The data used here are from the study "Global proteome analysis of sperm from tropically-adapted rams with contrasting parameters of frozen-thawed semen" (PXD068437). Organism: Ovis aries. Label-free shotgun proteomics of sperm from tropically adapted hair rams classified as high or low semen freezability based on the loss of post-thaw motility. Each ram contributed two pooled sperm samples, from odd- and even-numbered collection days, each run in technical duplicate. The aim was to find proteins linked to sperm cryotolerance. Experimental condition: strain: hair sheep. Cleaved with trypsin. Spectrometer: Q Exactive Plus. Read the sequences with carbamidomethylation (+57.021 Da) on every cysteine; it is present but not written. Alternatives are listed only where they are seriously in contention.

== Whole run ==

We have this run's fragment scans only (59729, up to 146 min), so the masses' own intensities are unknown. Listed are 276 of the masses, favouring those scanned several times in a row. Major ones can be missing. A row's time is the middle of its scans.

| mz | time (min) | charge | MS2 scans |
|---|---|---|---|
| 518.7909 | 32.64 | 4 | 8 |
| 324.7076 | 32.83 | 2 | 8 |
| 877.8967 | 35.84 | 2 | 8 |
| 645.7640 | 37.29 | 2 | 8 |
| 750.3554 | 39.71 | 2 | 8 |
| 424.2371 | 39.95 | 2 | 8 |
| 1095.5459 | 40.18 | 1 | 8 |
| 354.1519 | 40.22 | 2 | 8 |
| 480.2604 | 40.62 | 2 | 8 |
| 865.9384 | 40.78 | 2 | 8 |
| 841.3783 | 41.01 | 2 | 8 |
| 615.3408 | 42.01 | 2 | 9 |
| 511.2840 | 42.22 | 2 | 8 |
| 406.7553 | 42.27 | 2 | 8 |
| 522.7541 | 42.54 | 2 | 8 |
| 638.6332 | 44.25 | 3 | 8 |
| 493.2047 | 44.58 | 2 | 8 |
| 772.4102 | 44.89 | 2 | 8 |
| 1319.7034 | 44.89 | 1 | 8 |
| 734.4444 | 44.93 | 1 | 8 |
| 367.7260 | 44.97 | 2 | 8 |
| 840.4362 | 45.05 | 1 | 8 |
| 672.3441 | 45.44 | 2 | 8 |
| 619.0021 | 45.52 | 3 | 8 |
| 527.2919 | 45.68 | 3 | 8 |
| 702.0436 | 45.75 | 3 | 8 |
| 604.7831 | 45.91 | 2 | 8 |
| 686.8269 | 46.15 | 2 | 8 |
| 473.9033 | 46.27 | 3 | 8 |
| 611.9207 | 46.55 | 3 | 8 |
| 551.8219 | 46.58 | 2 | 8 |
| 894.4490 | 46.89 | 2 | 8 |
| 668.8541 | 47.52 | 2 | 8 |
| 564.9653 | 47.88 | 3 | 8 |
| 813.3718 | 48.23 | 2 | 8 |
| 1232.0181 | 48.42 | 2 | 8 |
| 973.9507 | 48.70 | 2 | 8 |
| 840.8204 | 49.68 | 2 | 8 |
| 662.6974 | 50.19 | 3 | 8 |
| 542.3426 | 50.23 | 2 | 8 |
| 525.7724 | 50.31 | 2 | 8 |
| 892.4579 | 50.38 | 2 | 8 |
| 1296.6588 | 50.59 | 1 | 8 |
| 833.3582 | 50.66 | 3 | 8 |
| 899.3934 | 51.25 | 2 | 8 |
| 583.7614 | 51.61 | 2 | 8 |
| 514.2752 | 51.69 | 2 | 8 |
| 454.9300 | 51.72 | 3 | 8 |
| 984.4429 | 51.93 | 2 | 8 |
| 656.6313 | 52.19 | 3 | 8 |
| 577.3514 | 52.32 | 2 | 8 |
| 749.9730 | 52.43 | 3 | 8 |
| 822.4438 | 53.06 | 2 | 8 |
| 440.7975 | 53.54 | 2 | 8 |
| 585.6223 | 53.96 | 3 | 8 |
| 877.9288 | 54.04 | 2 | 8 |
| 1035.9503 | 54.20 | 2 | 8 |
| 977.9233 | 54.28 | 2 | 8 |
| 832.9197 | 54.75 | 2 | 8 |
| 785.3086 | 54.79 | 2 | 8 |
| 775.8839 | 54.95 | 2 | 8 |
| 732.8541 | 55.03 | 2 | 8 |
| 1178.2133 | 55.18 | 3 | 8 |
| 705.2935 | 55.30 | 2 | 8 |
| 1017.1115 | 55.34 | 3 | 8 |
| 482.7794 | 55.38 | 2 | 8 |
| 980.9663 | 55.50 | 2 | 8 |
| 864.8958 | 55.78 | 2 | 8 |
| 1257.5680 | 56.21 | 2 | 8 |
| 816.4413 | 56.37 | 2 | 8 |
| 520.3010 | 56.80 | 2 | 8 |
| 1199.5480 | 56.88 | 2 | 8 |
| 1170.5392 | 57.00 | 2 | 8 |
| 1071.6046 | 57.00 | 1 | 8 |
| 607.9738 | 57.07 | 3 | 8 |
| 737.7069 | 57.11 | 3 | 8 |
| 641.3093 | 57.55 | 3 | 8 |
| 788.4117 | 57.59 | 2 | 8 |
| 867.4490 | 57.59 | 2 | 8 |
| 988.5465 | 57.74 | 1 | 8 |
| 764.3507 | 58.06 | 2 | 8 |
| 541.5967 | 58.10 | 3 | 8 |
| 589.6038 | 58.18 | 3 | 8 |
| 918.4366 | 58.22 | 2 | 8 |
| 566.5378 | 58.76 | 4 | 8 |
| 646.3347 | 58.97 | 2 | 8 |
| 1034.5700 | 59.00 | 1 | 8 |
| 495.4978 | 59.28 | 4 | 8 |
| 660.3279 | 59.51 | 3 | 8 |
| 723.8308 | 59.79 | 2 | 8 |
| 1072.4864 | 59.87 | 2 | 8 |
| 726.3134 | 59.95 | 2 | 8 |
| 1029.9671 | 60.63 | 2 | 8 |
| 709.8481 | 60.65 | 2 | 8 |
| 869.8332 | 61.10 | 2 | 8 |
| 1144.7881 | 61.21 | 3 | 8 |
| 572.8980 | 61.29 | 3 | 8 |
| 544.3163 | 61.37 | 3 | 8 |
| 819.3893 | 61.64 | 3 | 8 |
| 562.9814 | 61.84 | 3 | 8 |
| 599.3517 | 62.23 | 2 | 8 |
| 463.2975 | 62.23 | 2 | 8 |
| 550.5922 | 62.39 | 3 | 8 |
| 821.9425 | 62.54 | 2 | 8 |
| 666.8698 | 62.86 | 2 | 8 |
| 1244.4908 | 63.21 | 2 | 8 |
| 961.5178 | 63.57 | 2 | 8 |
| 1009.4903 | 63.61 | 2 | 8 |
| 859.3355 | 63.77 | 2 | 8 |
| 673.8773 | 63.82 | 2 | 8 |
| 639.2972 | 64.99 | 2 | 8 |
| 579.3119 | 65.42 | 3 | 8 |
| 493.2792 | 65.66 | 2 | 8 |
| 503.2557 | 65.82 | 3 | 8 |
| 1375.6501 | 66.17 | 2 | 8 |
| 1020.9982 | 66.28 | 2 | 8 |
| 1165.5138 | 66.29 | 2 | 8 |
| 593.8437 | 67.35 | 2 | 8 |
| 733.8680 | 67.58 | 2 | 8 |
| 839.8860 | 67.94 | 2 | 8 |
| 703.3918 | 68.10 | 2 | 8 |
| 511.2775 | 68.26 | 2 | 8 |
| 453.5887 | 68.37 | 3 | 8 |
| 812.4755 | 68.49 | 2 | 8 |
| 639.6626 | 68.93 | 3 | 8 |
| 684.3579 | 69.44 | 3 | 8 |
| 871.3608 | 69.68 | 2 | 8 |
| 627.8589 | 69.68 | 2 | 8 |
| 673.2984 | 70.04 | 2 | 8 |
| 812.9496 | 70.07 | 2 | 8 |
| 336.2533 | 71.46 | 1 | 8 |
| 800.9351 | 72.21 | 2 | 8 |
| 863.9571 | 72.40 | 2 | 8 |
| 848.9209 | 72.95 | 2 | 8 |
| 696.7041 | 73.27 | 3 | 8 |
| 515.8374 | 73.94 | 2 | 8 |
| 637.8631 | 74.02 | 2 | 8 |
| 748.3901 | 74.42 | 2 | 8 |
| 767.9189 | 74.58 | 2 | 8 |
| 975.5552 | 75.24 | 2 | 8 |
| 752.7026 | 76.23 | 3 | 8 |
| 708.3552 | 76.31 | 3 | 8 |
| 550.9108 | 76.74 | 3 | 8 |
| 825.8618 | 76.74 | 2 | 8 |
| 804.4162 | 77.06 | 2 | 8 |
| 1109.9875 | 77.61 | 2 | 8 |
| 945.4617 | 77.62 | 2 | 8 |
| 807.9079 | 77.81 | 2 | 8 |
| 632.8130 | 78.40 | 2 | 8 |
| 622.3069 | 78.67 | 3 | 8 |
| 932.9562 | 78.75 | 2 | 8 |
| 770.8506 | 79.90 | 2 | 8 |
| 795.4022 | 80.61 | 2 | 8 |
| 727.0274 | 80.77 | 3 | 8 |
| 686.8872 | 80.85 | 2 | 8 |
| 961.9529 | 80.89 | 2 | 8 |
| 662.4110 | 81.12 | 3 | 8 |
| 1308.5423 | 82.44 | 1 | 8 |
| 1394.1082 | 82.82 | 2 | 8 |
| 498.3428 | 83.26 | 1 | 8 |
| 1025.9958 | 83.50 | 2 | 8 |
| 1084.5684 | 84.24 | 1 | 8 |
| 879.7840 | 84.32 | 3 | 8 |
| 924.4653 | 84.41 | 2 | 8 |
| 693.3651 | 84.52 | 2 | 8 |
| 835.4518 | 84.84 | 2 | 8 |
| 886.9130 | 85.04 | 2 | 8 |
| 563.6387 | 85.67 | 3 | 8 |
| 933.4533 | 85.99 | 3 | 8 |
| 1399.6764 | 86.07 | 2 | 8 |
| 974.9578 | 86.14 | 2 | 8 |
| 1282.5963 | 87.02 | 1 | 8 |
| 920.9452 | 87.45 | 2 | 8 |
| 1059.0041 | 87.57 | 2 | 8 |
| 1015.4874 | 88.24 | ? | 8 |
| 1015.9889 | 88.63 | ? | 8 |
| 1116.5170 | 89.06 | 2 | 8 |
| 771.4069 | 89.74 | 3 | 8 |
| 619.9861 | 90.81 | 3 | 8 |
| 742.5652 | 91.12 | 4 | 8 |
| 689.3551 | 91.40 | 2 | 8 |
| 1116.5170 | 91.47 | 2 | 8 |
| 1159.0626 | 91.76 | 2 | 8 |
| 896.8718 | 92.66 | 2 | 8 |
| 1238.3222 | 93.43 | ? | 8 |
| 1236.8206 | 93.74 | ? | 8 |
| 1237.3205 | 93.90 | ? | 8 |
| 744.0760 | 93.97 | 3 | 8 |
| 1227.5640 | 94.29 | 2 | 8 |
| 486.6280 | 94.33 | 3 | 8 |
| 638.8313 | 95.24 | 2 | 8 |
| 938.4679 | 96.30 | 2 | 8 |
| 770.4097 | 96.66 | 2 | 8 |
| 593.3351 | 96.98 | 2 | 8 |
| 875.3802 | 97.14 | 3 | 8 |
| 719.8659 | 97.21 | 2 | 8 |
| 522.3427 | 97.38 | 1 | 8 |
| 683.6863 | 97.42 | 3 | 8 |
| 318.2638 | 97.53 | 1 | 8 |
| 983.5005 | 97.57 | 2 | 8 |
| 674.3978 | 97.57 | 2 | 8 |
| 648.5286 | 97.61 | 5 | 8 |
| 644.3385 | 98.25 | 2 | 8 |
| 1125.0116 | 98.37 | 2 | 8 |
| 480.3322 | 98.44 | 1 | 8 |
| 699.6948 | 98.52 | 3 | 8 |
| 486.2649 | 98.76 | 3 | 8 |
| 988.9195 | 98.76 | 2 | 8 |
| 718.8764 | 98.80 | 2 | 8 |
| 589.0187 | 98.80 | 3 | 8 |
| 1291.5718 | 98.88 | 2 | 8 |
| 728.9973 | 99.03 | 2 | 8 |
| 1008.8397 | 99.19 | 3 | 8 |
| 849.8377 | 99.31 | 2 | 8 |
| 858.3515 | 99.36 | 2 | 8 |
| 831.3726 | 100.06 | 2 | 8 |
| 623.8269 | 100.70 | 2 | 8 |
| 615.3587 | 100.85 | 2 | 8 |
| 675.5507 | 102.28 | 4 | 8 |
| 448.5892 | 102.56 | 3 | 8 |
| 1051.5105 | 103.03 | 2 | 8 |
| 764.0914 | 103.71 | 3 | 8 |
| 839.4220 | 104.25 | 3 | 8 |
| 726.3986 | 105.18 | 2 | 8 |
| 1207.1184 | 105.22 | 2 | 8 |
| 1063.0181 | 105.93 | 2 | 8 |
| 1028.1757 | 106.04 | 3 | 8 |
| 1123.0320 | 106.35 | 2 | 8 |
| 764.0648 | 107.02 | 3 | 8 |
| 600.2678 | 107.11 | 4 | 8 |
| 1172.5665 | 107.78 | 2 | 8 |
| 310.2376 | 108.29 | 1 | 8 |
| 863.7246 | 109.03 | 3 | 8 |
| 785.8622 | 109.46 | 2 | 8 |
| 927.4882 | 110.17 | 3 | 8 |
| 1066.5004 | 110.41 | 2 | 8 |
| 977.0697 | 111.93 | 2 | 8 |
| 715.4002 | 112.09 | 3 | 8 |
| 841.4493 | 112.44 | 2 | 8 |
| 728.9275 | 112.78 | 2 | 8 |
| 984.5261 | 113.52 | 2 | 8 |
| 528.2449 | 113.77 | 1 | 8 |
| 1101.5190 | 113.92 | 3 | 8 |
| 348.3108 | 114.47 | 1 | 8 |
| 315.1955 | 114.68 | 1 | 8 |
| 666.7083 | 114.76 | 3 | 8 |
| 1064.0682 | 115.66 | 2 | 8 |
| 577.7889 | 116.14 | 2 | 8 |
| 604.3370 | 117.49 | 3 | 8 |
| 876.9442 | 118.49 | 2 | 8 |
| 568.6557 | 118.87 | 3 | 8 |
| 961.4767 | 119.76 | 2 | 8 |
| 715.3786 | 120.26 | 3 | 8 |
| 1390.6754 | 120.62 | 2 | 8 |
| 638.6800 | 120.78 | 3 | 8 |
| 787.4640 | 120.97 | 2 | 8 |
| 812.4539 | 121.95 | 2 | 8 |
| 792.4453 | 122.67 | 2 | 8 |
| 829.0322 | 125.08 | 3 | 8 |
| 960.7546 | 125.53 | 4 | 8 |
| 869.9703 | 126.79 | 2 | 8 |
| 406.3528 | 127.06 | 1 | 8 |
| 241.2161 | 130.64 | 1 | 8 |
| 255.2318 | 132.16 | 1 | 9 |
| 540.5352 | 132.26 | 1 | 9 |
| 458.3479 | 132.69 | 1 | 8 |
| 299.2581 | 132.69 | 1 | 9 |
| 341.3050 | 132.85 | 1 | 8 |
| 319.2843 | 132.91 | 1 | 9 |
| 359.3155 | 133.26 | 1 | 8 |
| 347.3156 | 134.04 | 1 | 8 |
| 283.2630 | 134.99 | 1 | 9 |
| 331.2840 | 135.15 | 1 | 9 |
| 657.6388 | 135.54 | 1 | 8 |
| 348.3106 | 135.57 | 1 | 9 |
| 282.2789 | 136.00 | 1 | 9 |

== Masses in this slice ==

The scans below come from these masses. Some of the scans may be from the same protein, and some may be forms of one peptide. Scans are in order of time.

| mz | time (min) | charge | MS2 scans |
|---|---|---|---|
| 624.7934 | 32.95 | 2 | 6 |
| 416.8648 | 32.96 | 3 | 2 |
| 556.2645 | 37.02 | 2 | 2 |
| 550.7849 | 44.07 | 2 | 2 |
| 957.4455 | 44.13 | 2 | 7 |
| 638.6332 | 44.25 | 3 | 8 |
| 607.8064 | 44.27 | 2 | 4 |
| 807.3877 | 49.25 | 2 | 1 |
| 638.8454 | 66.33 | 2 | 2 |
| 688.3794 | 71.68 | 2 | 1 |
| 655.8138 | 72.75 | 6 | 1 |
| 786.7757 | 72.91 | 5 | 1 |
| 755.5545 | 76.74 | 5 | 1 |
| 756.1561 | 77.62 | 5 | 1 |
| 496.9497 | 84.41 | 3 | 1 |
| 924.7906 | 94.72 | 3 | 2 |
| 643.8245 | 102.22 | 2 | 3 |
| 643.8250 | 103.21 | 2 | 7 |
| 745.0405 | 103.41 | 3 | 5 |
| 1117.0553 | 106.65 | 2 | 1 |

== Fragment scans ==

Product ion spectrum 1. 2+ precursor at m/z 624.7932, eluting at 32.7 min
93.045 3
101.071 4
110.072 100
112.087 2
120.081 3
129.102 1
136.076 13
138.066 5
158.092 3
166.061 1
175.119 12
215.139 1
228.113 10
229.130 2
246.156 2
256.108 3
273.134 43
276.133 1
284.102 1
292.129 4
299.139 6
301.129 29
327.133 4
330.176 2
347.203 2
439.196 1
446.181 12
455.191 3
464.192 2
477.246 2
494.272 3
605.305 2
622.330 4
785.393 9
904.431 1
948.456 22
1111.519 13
What each peak is: 175.119 y1, 246.156 y2, 347.203 y3, 494.272 y4, 622.330 y5, 785.393 y6, 948.456 y7, 1111.519 y8, 301.129 b2, 464.192 b3, 158.092 y1-NH3, 229.130 y2-NH3, 330.176 y3-NH3, 477.246 y4-NH3, 605.305 y5-NH3, 446.181 b3-H2O, 273.134 a2, 276.133 int(QF), 292.129 int(YQ), 299.139 int(YY-CO), 327.133 int(YY), 439.196 int(YQF), 455.191 int(YYQ), 101.071 immonium Q, 110.072 immonium H, 112.087 immonium R-NH3, 120.081 immonium F, 136.076 immonium Y
Ranking:
#1 HYYYQFTAR (confidence 99%)

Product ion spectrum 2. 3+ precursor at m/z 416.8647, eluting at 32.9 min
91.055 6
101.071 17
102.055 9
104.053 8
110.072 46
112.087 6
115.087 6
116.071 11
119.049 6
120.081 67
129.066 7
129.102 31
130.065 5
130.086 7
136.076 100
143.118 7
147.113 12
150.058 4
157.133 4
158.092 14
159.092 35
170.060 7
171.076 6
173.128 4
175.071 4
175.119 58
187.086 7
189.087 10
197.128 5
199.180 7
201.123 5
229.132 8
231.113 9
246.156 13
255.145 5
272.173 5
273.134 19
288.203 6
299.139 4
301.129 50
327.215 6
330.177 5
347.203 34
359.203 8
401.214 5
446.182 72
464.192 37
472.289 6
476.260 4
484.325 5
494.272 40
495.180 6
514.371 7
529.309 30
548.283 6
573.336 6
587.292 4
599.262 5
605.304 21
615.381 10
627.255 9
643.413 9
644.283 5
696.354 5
The same neutral mass as scan 1, in a different charge state and at about the same time. The peaks in common include scan 1's b2, b3, y1, y2, y3 and y4.
What each peak is: 175.119 y1, 246.156 y2, 347.203 y3, 494.272 y4, 301.129 b2, 464.192 b3, 627.255 b4, 158.092 y1-NH3, 229.132 y2-NH3, 330.177 y3-NH3, 476.260 y4-H2O, 605.304 y5-NH3, 446.182 b3-H2O, 273.134 a2, 599.262 a4, 101.071 immonium Q, 110.072 immonium H, 112.087 immonium R-NH3, 120.081 immonium F, 136.076 immonium Y
Ranking:
#1 HYYYQFTAR (confidence 99%)

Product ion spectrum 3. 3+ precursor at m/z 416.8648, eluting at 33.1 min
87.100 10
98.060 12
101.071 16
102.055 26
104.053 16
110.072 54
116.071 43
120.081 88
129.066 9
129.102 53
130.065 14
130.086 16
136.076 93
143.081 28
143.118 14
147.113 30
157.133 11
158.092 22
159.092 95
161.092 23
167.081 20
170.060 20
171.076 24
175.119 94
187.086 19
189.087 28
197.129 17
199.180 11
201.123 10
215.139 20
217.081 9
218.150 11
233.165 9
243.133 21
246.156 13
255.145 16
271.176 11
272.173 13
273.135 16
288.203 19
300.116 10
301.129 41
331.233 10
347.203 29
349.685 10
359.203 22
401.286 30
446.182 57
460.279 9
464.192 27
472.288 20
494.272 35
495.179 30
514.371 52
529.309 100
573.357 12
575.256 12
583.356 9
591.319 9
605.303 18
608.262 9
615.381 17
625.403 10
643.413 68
The same precursor as scan 2 and at about the same time. The peaks in common include that scan's b2, b3, y1, y2, y3 and y4.
What each peak is: 175.119 y1, 246.156 y2, 347.203 y3, 494.272 y4, 301.129 b2, 464.192 b3, 158.092 y1-NH3, 605.303 y5-NH3, 446.182 b3-H2O, 273.135 a2, 101.071 immonium Q, 110.072 immonium H, 120.081 immonium F, 136.076 immonium Y
Ranking:
#1 HYYYQFTAR (confidence 99%)

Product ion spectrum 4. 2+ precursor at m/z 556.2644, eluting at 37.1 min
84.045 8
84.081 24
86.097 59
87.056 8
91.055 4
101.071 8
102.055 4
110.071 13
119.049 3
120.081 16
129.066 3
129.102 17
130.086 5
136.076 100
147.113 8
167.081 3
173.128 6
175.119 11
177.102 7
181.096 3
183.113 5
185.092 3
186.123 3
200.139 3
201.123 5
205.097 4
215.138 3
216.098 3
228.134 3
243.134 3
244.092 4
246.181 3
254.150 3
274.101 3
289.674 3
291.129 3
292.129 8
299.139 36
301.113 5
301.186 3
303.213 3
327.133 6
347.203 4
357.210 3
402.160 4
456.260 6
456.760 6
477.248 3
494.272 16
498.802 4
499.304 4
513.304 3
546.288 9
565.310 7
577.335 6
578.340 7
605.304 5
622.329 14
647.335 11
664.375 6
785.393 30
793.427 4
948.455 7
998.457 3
Against scan 1, the neutral mass is about 137.06 Da lighter. Recurring here: scan 1's y1, y3, y4, y5, y6 and y7. Moved by the same mass: scan 1's b3 to 327.133 (b2 here).
What each peak is: 175.119 y1, 347.203 y3, 494.272 y4, 622.329 y5, 785.393 y6, 948.455 y7, 327.133 b2, 477.248 y4-NH3, 605.304 y5-NH3, 299.139 a2, 292.129 int(YQ), 84.045 immonium Q-NH3, 101.071 immonium Q, 120.081 immonium F, 136.076 immonium Y
Ranking:
#1 YYYQFTAR (confidence 99%)

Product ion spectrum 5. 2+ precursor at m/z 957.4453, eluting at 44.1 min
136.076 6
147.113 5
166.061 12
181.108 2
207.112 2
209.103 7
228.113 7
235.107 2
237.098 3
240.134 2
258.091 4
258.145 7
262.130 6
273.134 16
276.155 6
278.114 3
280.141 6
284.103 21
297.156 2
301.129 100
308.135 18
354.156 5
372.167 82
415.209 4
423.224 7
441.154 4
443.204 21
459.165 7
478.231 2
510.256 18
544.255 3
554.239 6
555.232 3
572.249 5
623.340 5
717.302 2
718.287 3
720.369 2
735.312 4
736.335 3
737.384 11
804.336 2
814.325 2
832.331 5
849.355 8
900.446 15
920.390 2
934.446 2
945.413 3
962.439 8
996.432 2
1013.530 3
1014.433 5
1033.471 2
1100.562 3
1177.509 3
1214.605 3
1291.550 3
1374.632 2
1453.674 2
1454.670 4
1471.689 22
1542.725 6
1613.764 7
What each peak is: 147.113 y1, 276.155 y2, 423.224 y3, 510.256 y4, 623.340 y5, 737.384 y6, 900.446 y7, 1013.530 y8, 1100.562 y9, 1214.605 y10, 1374.632 y11, 1471.689 y12, 1542.725 y13, 1613.764 y14, 301.129 b2, 372.167 b3, 443.204 b4, 814.325 b7, 1177.509 b10, 1291.550 b11, 258.145 y2-H2O, 1453.674 y12-H2O, 1454.670 y12-NH3, 354.156 b3-H2O, 996.432 b9-H2O, 273.134 a2, 415.209 a4, 181.108 int(HA-CO), 207.112 int(SF-CO), 209.103 int(HA), 235.107 int(SF), 240.134 int(AAP), 258.091 int(PC), 278.114 int(YN), 280.141 int(HAA), 459.165 int(PCNS), 478.231 int(NSIY), 572.249 int(PCNSI), 735.312 int(PCNSIY), 136.076 immonium Y
Ranking:
#1 YHAAPCNSIYNISFEK (confidence 99%)

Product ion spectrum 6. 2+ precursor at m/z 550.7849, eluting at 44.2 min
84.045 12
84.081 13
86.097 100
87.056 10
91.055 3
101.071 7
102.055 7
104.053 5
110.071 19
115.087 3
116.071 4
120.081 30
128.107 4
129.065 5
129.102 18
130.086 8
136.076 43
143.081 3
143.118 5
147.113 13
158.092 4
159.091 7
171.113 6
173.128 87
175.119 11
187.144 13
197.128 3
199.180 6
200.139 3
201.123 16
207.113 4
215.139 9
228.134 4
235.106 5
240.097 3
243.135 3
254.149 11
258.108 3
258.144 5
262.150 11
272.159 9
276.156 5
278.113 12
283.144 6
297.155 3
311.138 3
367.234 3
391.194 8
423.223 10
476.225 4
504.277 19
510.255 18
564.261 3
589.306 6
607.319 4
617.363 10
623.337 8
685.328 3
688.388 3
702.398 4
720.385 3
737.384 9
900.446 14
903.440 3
Against scan 5, the neutral mass is about 813.32 Da lighter. The peaks in common include that scan's y1, y2, y3, y4, y5, y6 and y7.
What each peak is: 147.113 y1, 276.156 y2, 423.223 y3, 510.255 y4, 623.337 y5, 737.384 y6, 900.446 y7, 201.123 b2, 129.102 y1-H2O, 130.086 y1-NH3, 258.144 y2-H2O, 173.128 a2, 200.139 int(NI-CO), 207.113 int(SF-CO), 228.134 int(NI), 235.106 int(SF), 278.113 int(YN), 391.194 int(IYN), 84.045 immonium E-H2O, 84.081 immonium K-NH3, 86.097 immonium L/I, 87.056 immonium N, 102.055 immonium E, 120.081 immonium F, 136.076 immonium Y
Ranking:
#1 SIYNISFEK (confidence 99%)

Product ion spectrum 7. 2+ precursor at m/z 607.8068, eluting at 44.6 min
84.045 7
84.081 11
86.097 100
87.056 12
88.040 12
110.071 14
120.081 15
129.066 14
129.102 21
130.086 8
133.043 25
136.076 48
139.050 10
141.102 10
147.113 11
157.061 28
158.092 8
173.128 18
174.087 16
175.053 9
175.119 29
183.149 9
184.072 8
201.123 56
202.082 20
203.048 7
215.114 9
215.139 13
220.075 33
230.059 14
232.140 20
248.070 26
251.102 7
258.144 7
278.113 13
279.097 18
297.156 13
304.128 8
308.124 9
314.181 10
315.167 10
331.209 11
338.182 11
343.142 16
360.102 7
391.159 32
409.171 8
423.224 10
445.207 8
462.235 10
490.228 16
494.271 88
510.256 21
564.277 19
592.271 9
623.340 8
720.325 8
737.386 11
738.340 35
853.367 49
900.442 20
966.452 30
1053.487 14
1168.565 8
Against scan 6, the neutral mass is about 114.04 Da heavier. The peaks in common include that scan's y1, y3, y4, y5, y6 and y7. Moved by the same mass: scan 6's b2 to 315.167 (b3 here).
What each peak is: 147.113 y1, 423.224 y3, 510.256 y4, 623.340 y5, 737.386 y6, 900.442 y7, 202.082 b2, 315.167 b3, 592.271 b5, 129.102 y1-H2O, 130.086 y1-NH3, 258.144 y2-H2O, 184.072 b2-H2O, 297.156 b3-H2O, 87.056 a1, 174.087 a2, 564.277 a5, 462.235 int(NISF), 84.045 immonium E-H2O, 84.081 immonium K-NH3, 86.097 immonium L/I, 120.081 immonium F, 136.076 immonium Y
Ranking:
#1 NSIYNISFEK (confidence 99%)

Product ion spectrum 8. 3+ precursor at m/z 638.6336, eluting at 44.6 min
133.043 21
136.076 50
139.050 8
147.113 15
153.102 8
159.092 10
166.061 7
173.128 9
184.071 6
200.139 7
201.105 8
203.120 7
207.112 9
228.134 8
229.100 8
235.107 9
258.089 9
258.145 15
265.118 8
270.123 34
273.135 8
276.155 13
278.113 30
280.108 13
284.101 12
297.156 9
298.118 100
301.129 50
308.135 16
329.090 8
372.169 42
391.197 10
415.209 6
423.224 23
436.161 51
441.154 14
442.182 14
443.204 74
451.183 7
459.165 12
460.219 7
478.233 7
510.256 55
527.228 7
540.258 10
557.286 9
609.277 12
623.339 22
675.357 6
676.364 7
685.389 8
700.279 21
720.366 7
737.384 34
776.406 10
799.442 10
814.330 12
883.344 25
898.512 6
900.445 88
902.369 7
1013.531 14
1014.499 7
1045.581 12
Same neutral mass as scan 5, at another charge. The peaks in common include that scan's y1, y2, y3, y4, y5, y6, y7 and y8.
What each peak is: 147.113 y1, 276.155 y2, 423.224 y3, 510.256 y4, 623.339 y5, 737.384 y6, 900.445 y7, 1013.531 y8, 301.129 b2, 372.169 b3, 443.204 b4, 540.258 b5, 814.330 b7, 451.183 b8++, 258.145 y2-H2O, 883.344 b8-H2O, 442.182 b8-H2O++, 273.135 a2, 415.209 a4, 200.139 int(NI-CO), 207.112 int(SF-CO), 228.134 int(NI), 235.107 int(SF), 258.089 int(PC), 278.113 int(YN), 391.197 int(IYN), 459.165 int(PCNS), 478.233 int(NSIY), 133.043 immonium C(cam), 136.076 immonium Y
Ranking:
#1 YHAAPCNSIYNISFEK (confidence 99%)

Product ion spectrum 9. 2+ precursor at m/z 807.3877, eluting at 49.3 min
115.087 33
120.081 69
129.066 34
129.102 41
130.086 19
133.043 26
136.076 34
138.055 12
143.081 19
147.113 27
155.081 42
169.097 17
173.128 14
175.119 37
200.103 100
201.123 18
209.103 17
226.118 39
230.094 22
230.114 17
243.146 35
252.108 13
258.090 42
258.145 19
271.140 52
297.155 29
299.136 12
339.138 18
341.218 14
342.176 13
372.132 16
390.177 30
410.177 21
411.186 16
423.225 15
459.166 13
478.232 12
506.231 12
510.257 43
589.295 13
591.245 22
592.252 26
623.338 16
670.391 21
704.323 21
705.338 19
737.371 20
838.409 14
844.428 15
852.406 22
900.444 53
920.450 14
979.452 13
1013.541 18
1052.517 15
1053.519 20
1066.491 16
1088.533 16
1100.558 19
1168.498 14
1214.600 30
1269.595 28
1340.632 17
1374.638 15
Compared with scan 5, this peptide measures about 300.12 Da lighter. Shared peaks include scan 5's y4, y5, y6, y7, y8, y9, y10 and y11.
What each peak is: 147.113 y1, 423.225 y3, 510.257 y4, 623.338 y5, 737.371 y6, 900.444 y7, 1013.541 y8, 1100.558 y9, 1214.600 y10, 1374.638 y11, 143.081 b2, 129.102 y1-H2O, 130.086 y1-NH3, 258.145 y2-H2O, 115.087 a2, 372.132 int(PCN), 459.166 int(PCNS), 478.232 int(NSIY), 120.081 immonium F, 133.043 immonium C(cam), 136.076 immonium Y
Ranking:
#1 AAPCNSIYNISFEK (confidence 99%)

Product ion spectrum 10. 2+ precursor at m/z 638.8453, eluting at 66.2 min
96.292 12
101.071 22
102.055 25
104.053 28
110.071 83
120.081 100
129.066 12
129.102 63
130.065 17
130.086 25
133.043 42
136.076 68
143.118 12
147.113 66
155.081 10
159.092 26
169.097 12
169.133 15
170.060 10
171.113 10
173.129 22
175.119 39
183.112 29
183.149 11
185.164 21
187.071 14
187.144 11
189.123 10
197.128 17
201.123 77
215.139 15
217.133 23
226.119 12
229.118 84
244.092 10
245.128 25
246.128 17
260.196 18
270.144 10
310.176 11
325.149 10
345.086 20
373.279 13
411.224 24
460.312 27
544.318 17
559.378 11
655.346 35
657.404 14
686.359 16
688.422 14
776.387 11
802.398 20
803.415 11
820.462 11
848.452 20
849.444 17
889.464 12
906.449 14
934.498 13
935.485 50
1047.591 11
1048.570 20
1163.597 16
What each peak is: 147.113 y1, 260.196 y2, 373.279 y3, 460.312 y4, 559.378 y5, 688.422 y6, 848.452 y7, 935.485 y8, 1048.570 y9, 1163.597 y10, 229.118 b2, 129.102 y1-H2O, 130.086 y1-NH3, 411.224 b4-H2O, 201.123 a2, 102.055 immonium E, 133.043 immonium C(cam)
Ranking:
#1 LDLSCEVSLLK (confidence 99%)

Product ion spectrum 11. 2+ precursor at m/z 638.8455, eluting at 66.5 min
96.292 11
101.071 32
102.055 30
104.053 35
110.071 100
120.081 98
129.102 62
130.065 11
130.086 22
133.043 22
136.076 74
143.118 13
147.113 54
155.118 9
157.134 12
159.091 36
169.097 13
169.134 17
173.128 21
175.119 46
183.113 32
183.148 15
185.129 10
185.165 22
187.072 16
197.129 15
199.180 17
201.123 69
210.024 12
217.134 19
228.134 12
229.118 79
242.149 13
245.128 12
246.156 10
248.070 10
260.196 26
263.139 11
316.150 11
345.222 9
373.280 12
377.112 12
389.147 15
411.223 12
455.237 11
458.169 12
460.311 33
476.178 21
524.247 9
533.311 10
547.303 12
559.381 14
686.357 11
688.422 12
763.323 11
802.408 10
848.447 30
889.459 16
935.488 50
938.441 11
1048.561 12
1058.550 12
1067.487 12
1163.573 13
The same precursor as scan 10 and at about the same time. The peaks in common include that scan's y2, y3, y4, y5, y6, y7, y8 and y9.
What each peak is: 147.113 y1, 260.196 y2, 373.280 y3, 460.311 y4, 559.381 y5, 688.422 y6, 848.447 y7, 935.488 y8, 1048.561 y9, 229.118 b2, 129.102 y1-H2O, 130.086 y1-NH3, 411.223 b4-H2O, 201.123 a2, 316.150 int(DLS), 377.112 int(SCE), 389.147 int(CEV), 476.178 int(DLSC), 102.055 immonium E, 133.043 immonium C(cam)
Ranking:
#1 LDLSCEVSLLK (confidence 99%)

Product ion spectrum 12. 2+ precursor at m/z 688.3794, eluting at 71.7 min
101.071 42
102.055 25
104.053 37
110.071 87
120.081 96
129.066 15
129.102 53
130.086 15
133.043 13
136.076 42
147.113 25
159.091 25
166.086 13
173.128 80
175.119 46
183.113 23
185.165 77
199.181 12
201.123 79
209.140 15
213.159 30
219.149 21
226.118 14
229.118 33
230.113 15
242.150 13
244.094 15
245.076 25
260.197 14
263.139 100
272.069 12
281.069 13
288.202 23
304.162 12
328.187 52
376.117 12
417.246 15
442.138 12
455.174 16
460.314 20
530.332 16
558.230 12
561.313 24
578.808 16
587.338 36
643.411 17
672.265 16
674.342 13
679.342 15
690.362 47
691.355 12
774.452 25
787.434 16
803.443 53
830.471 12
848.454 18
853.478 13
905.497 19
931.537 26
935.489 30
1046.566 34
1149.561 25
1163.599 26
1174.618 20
Against scan 11, this peptide measures about 99.07 Da heavier. Recurring here: that scan's y1, y2, y4, y7 and y8. Shifted by that mass: that scan's b2 to 328.187 (b3 here).
What each peak is: 147.113 y1, 260.197 y2, 460.314 y4, 848.454 y7, 935.489 y8, 1163.599 y10, 213.159 b2, 328.187 b3, 129.102 y1-H2O, 130.086 y1-NH3, 185.165 a2, 102.055 immonium E, 133.043 immonium C(cam)
Ranking:
#1 VLDLSCEVSLLK (confidence 99%)

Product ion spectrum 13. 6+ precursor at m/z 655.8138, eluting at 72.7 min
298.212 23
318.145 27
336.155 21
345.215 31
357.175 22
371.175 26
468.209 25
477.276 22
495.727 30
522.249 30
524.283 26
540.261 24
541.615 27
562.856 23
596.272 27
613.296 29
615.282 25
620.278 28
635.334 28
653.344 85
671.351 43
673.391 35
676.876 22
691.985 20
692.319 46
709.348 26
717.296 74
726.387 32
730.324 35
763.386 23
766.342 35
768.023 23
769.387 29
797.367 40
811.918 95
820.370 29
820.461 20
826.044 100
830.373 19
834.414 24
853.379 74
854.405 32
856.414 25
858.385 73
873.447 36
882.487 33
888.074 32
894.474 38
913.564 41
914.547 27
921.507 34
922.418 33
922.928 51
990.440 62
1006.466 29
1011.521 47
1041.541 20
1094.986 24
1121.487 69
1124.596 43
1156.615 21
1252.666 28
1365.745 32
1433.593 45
What each peak is: 477.276 y4, 766.342 y6, 853.379 y7, 990.440 y8, 495.727 y8++, 1433.593 y12, 717.296 y12++, 858.385 y15++, 922.418 y16++, 615.282 y16+++, 691.985 y18+++, 1094.986 y19++, 730.324 y19+++, 768.023 y20+++, 826.044 y22+++, 888.074 y24+++, 613.296 b6, 726.387 b7, 873.447 b8, 596.272 b6-NH3, 709.348 b7-NH3, 856.414 b8-NH3, 318.145 int(TFS-H2O), 336.155 int(TFS), 357.175 int(NEL), 692.319 y18+++ iso1, 922.928 y16++ iso1
Ranking:
#1 AGLQNELFFTFSVSSLDTEKGPKPCADHSCESSKR (confidence 90%)
Apparently also in the isolation window: LNIPCLQLEINHTIER, charge 3, m/z 655.02; its peaks: 1011.521 y8, 1124.596 y9, 1252.666 y10, 1365.745 y11

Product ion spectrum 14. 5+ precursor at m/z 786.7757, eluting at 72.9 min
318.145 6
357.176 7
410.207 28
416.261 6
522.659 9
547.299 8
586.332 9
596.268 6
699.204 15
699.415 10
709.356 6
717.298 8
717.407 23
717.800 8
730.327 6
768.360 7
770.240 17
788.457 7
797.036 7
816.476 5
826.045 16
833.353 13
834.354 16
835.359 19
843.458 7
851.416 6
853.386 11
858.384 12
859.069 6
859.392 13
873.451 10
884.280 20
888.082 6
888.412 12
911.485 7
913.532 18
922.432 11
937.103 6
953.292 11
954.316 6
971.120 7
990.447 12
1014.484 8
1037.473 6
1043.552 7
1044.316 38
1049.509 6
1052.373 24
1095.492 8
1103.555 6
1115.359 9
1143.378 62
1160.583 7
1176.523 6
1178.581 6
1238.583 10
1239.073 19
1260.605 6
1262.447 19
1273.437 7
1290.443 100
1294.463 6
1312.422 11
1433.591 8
The same neutral mass as scan 13, at another charge and at about the same time. Recurring here: that scan's y8, y12, y12++, y15++, y16++, y19+++, y22+++ and y24+++.
What each peak is: 853.386 y7, 990.447 y8, 1176.523 y10, 1433.591 y12, 717.298 y12++, 858.384 y15++, 922.432 y16++, 1037.473 y18++, 730.327 y19+++, 797.036 y21+++, 1238.583 y22++, 826.045 y22+++, 859.069 y23+++, 888.082 y24+++, 937.103 y25+++, 873.451 b8, 596.268 b6-NH3, 709.356 b7-NH3, 1103.555 b10-H2O, 357.176 int(NEL), 717.800 y12++ iso1, 888.412 y24+++ iso1
Ranking:
#1 AGLQNELFFTFSVSSLDTEKGPKPCADHSCESSKR (confidence 90%)

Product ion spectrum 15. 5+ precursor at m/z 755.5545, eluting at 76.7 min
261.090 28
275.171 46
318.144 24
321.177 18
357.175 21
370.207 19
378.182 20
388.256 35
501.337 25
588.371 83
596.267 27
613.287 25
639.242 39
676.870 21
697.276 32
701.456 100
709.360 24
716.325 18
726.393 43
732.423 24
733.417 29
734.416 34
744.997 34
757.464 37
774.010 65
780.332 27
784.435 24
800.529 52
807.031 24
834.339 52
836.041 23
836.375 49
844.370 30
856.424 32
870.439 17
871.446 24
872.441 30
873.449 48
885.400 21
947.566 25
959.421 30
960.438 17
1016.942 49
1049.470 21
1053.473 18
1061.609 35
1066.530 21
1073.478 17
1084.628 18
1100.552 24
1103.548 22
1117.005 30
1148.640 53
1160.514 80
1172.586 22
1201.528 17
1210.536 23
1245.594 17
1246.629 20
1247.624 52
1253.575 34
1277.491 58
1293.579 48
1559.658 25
Against scan 13, the neutral mass is about 156.10 Da lighter. The peaks in common include that scan's b6 and b8. Shifted by that mass, divided by the ion's charge: scan 13's y4 to 321.177 (y3 here), y7 to 697.276 (y6 here), y8 to 834.339 (y7 here), y12 to 1277.491 (y11 here), y12++ to 639.242 (y11++ here).
What each peak is: 321.177 y3, 697.276 y6, 834.339 y7, 1277.491 y11, 639.242 y11++, 1559.658 y14, 780.332 y14++, 844.370 y15++, 959.421 y17++, 1016.942 y18++, 1073.478 y19++, 1117.005 y20++, 744.997 y20+++, 1160.514 y21++, 774.010 y21+++, 807.031 y22+++, 1253.575 y23++, 836.041 y23+++, 370.207 b4, 613.287 b6, 873.449 b8, 1201.528 y22-NH3++, 596.267 b6-NH3, 709.360 b7-NH3, 856.424 b8-NH3, 1103.548 b10-H2O, 357.175 int(NEL), 836.375 y23+++ iso1
Ranking:
#1 AGLQNELFFTFSVSSLDTEKGPKPCADHSCESSK (confidence 90%)

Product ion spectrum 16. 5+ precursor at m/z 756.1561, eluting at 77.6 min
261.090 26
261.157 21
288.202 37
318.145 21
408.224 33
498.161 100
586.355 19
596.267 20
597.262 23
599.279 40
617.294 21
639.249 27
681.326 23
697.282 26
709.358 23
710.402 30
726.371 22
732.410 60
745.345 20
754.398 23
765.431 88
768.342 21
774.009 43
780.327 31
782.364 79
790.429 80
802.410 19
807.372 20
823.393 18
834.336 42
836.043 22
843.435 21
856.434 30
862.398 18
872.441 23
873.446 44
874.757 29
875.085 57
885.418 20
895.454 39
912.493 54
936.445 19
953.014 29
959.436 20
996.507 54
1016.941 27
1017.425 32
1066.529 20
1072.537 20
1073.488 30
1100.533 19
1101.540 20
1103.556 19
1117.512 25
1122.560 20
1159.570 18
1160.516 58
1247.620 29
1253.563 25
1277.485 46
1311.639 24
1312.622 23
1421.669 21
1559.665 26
What each peak is: 697.282 y6, 834.336 y7, 1277.485 y11, 639.249 y11++, 1559.665 y14, 780.327 y14++, 959.436 y17++, 1016.941 y18++, 1073.488 y19++, 1160.516 y21++, 774.009 y21+++, 1253.563 y23++, 836.043 y23+++, 726.371 b7, 873.446 b8, 596.267 b6-NH3, 709.358 b7-NH3, 856.434 b8-NH3, 1103.556 b10-H2O
Ranking:
#1 AGLQNELFFTFSVSSLDTEKGPKPCADHSCESSK via the M+3 peak (confidence 90%)

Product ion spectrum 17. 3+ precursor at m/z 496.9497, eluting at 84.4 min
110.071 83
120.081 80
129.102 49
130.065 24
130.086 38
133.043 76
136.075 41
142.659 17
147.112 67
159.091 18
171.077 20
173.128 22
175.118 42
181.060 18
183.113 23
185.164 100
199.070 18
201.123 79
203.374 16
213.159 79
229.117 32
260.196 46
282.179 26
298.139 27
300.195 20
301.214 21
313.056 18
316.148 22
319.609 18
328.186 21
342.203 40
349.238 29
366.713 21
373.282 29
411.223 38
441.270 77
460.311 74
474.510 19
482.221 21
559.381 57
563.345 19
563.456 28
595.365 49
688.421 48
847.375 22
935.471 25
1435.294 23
Against scan 12, this peptide measures about 113.08 Da heavier. Recurring here: scan 12's y1, y2 and y4. Moved by the same mass: scan 12's b3 to 441.270 (b4 here).
What each peak is: 147.112 y1, 260.196 y2, 373.282 y3, 460.311 y4, 559.381 y5, 688.421 y6, 213.159 b2, 441.270 b4, 129.102 y1-H2O, 130.086 y1-NH3, 185.164 a2, 298.139 int(DLS-H2O), 316.148 int(DLS), 328.186 int(VLD), 342.203 int(LDL), 133.043 immonium C(cam)
Ranking:
#1 LVLDLSCEVSLLK (confidence 99%)

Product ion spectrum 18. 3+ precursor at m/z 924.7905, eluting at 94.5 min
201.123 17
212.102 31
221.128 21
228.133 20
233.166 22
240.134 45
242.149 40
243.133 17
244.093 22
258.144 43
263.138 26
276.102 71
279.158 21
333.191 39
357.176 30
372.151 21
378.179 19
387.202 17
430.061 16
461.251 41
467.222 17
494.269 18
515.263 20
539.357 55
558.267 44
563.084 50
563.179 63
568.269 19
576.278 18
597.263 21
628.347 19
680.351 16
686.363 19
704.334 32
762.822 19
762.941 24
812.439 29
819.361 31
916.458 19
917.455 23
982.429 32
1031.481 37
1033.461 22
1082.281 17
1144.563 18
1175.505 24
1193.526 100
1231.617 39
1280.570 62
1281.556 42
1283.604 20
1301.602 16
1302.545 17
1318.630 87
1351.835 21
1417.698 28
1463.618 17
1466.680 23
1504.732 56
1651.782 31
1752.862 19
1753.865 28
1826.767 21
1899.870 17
What each peak is: 276.102 y2, 558.267 y5, 686.363 y6, 916.458 y8, 1031.481 y9, 1144.563 y10, 1231.617 y11, 1318.630 y12, 1417.698 y13, 1504.732 y14, 1651.782 y15, 1752.862 y16, 242.149 b3, 1301.602 y12-NH3, 467.222 b5-NH3, 357.176 int(NEL), 372.151 int(QNE), 1753.865 y16 iso1
Ranking:
#1 AGLQNELFFTFSVSSLDTEKGPKPC (confidence 99%)

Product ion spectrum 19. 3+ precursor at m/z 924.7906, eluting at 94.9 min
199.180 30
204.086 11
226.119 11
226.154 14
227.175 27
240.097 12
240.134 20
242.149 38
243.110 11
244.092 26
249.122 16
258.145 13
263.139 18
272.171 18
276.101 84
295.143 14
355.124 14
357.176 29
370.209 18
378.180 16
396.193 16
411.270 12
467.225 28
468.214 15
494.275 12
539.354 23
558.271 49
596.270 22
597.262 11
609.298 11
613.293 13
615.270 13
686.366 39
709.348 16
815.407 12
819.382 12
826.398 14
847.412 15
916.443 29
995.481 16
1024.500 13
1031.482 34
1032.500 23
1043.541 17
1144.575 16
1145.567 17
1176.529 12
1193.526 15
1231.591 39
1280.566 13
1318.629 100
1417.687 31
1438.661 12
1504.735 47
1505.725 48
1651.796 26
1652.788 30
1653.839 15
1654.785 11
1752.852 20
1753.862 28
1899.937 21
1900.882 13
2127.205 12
The same precursor as scan 18 and at about the same time. Recurring here: that scan's y9, y10, y11, y12, y13, y14, y15 and y16.
What each peak is: 276.101 y2, 558.271 y5, 686.366 y6, 815.407 y7, 916.443 y8, 1031.482 y9, 1144.575 y10, 1231.591 y11, 1318.629 y12, 1417.687 y13, 709.348 y13++, 1504.735 y14, 1651.796 y15, 826.398 y15++, 1752.852 y16, 1899.937 y17, 242.149 b3, 370.209 b4, 613.293 b6, 467.225 b5-NH3, 596.270 b6-NH3, 226.154 int(PK), 240.134 int(EK-H2O), 243.110 int(QN), 244.092 int(NE), 249.122 int(FT), 258.145 int(EK), 295.143 int(FF), 357.176 int(NEL), 378.180 int(FFT-H2O), 396.193 int(FFT), 411.270 int(KGPK), 1652.788 y15 iso1, 1753.862 y16 iso1
Ranking:
#1 AGLQNELFFTFSVSSLDTEKGPKPC (confidence 99%)

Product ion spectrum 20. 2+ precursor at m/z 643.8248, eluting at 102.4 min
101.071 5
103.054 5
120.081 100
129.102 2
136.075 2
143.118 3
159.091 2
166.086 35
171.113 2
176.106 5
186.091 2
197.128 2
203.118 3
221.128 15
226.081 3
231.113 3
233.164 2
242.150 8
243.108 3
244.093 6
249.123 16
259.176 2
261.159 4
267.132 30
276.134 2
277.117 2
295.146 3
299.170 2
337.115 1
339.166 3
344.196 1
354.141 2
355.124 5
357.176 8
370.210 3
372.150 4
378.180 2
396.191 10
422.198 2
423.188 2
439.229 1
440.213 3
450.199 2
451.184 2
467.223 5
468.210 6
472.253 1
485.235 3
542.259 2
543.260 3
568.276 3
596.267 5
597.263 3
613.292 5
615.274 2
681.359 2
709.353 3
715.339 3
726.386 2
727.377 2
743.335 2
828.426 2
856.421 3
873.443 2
Compared with scan 19, this peptide measures about 1485.71 Da lighter. Shared peaks include that scan's b3, b4 and b6. Shifted by that mass: that scan's y15 to 166.086 (y1 here), y16 to 267.132 (y2 here).
What each peak is: 166.086 y1, 267.132 y2, 242.150 b3, 370.210 b4, 613.292 b6, 726.386 b7, 873.443 b8, 249.123 y2-H2O, 396.191 y3-H2O, 543.260 y4-H2O, 467.223 b5-NH3, 596.267 b6-NH3, 709.353 b7-NH3, 856.421 b8-NH3, 101.071 a2, 143.118 int(GL-CO), 171.113 int(GL), 226.081 int(NE-H2O), 233.164 int(LF-CO), 243.108 int(QN), 244.093 int(NE), 261.159 int(LF), 295.146 int(FF), 299.170 int(GLQ), 339.166 int(NEL-H2O), 354.141 int(QNE-H2O), 357.176 int(NEL), 372.150 int(QNE), 485.235 int(LQNE), 120.081 immonium F
Ranking:
#1 AGLQNELFFTF (confidence 99%)

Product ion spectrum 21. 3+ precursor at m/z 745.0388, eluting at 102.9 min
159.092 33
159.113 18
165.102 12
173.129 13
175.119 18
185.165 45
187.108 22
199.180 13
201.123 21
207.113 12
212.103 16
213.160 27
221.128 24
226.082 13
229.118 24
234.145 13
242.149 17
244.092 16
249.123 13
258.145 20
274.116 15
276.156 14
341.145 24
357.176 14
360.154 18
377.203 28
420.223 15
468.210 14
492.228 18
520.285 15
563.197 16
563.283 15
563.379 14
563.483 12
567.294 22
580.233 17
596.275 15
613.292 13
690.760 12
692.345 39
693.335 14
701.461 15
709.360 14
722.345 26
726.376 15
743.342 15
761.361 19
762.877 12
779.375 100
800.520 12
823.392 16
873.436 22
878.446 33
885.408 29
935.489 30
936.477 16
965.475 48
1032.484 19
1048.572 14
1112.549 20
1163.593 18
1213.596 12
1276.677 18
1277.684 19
Relative to scan 18, this peptide measures about 539.26 Da lighter. The peaks in common include that scan's b3. Moved by the same mass: scan 18's y8 to 377.203 (y3 here), y9 to 492.228 (y4 here), y11 to 692.345 (y6 here), y12 to 779.375 (y7 here), y13 to 878.446 (y8 here).
What each peak is: 276.156 y2, 377.203 y3, 492.228 y4, 692.345 y6, 779.375 y7, 878.446 y8, 965.475 y9, 1112.549 y10, 1213.596 y11, 242.149 b3, 613.292 b6, 726.376 b7, 873.436 b8, 258.145 y2-H2O, 761.361 y7-H2O, 357.176 int(NEL)
Ranking:
#1 AGLQNELFFTFSVSSLDTEK (confidence 99%)

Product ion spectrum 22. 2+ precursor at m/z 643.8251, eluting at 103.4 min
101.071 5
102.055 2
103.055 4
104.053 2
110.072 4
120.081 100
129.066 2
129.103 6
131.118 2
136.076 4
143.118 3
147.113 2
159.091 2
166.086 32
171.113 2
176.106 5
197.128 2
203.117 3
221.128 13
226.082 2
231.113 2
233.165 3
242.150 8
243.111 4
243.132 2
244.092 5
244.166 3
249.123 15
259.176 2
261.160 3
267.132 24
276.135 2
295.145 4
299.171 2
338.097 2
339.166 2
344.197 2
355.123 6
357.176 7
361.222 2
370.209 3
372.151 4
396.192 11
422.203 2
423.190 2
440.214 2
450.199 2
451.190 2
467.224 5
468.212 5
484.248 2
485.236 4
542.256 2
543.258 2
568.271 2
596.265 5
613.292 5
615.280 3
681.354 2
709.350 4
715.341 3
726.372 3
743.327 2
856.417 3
Same precursor as scan 20. The peaks in common include that scan's b3, b4, b6, b7, y1 and y2.
What each peak is: 166.086 y1, 267.132 y2, 129.066 b2, 242.150 b3, 370.209 b4, 484.248 b5, 613.292 b6, 726.372 b7, 249.123 y2-H2O, 396.192 y3-H2O, 543.258 y4-H2O, 467.224 b5-NH3, 596.265 b6-NH3, 709.350 b7-NH3, 856.417 b8-NH3, 101.071 a2, 143.118 int(GL-CO), 171.113 int(GL), 226.082 int(NE-H2O), 233.165 int(LF-CO), 243.132 int(EL), 244.092 int(NE), 261.160 int(LF), 295.145 int(FF), 299.171 int(GLQ), 339.166 int(NEL-H2O), 357.176 int(NEL), 372.151 int(QNE), 485.236 int(LQNE), 102.055 immonium E, 120.081 immonium F
Ranking:
#1 AGLQNELFFTF (confidence 99%)

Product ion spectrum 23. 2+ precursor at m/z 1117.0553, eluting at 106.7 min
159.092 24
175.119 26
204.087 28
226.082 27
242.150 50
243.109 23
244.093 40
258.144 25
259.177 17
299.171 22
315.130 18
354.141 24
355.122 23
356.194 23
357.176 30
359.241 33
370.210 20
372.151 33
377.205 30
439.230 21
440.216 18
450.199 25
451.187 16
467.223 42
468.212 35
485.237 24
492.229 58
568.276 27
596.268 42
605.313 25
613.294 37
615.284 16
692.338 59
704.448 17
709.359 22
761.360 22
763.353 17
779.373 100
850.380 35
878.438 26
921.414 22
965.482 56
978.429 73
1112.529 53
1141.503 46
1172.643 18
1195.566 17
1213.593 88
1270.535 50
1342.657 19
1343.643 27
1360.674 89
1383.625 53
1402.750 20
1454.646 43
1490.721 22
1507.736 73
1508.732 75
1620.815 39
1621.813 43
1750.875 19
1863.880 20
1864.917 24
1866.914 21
Same neutral mass as scan 21, in a different charge state, but 4 min later. Shared peaks include scan 21's y3, y4, y6, y7, y8, y9, y10 and y11.
What each peak is: 377.205 y3, 492.229 y4, 605.313 y5, 692.338 y6, 779.373 y7, 878.438 y8, 965.482 y9, 1112.529 y10, 1213.593 y11, 1360.674 y12, 1507.736 y13, 1620.815 y14, 1863.880 y16, 242.150 b3, 370.210 b4, 613.294 b6, 258.144 y2-H2O, 761.360 y7-H2O, 1195.566 y11-H2O, 1342.657 y12-H2O, 1343.643 y12-NH3, 1490.721 y13-NH3, 467.223 b5-NH3, 596.268 b6-NH3, 709.359 b7-NH3, 226.082 int(NE-H2O), 243.109 int(QN), 244.093 int(NE), 299.171 int(GLQ), 354.141 int(QNE-H2O), 356.194 int(LQN), 357.176 int(NEL), 372.151 int(QNE), 485.237 int(LQNE), 1508.732 y13 iso1, 1621.813 y14 iso1
Ranking:
#1 AGLQNELFFTFSVSSLDTEK (confidence 99%)

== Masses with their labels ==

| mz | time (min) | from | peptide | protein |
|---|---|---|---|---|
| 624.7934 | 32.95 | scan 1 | HYYYQFTAR | ZPBP |
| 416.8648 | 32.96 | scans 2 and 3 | HYYYQFTAR | ZPBP |
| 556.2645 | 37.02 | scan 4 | YYYQFTAR | ZPBP |
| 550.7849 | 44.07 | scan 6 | SIYNISFEK | ZPBP |
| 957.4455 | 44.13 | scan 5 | YHAAPCNSIYNISFEK | ZPBP |
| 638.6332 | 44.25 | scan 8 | YHAAPCNSIYNISFEK | ZPBP |
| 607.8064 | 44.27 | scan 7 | NSIYNISFEK | ZPBP |
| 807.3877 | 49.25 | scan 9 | AAPCNSIYNISFEK | ZPBP |
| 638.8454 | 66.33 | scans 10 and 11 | LDLSCEVSLLK | ZPBP |
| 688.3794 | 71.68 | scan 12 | VLDLSCEVSLLK | ZPBP |
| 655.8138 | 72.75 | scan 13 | AGLQNELFFTFSVSSLDTEKGPKPCADHSCESSKR | ZPBP |
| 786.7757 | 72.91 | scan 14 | AGLQNELFFTFSVSSLDTEKGPKPCADHSCESSKR | ZPBP |
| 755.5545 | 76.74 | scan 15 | AGLQNELFFTFSVSSLDTEKGPKPCADHSCESSK | ZPBP |
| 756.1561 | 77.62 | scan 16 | AGLQNELFFTFSVSSLDTEKGPKPCADHSCESSK via the M+3 peak | ZPBP |
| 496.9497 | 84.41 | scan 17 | LVLDLSCEVSLLK | ZPBP |
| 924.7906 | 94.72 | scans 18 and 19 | AGLQNELFFTFSVSSLDTEKGPKPC | ZPBP |
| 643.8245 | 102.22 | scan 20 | AGLQNELFFTF | ZPBP |
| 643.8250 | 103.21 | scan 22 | AGLQNELFFTF | ZPBP |
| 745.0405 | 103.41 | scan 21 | AGLQNELFFTFSVSSLDTEK | ZPBP |
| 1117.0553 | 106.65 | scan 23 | AGLQNELFFTFSVSSLDTEK | ZPBP |

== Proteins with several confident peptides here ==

- Scans 1, 2, 3, 4, 5, 6, 7, 8, 9, 10, 11, 12, 13, 14, 15, 16, 17, 18, 19, 20, 21, 22 and 23: 14 peptides of Zona pellucida binding protein (ZPBP, A0AC11BD33). These scans cover residues 167-191, 200-212 and 223-257 of its 350 residues.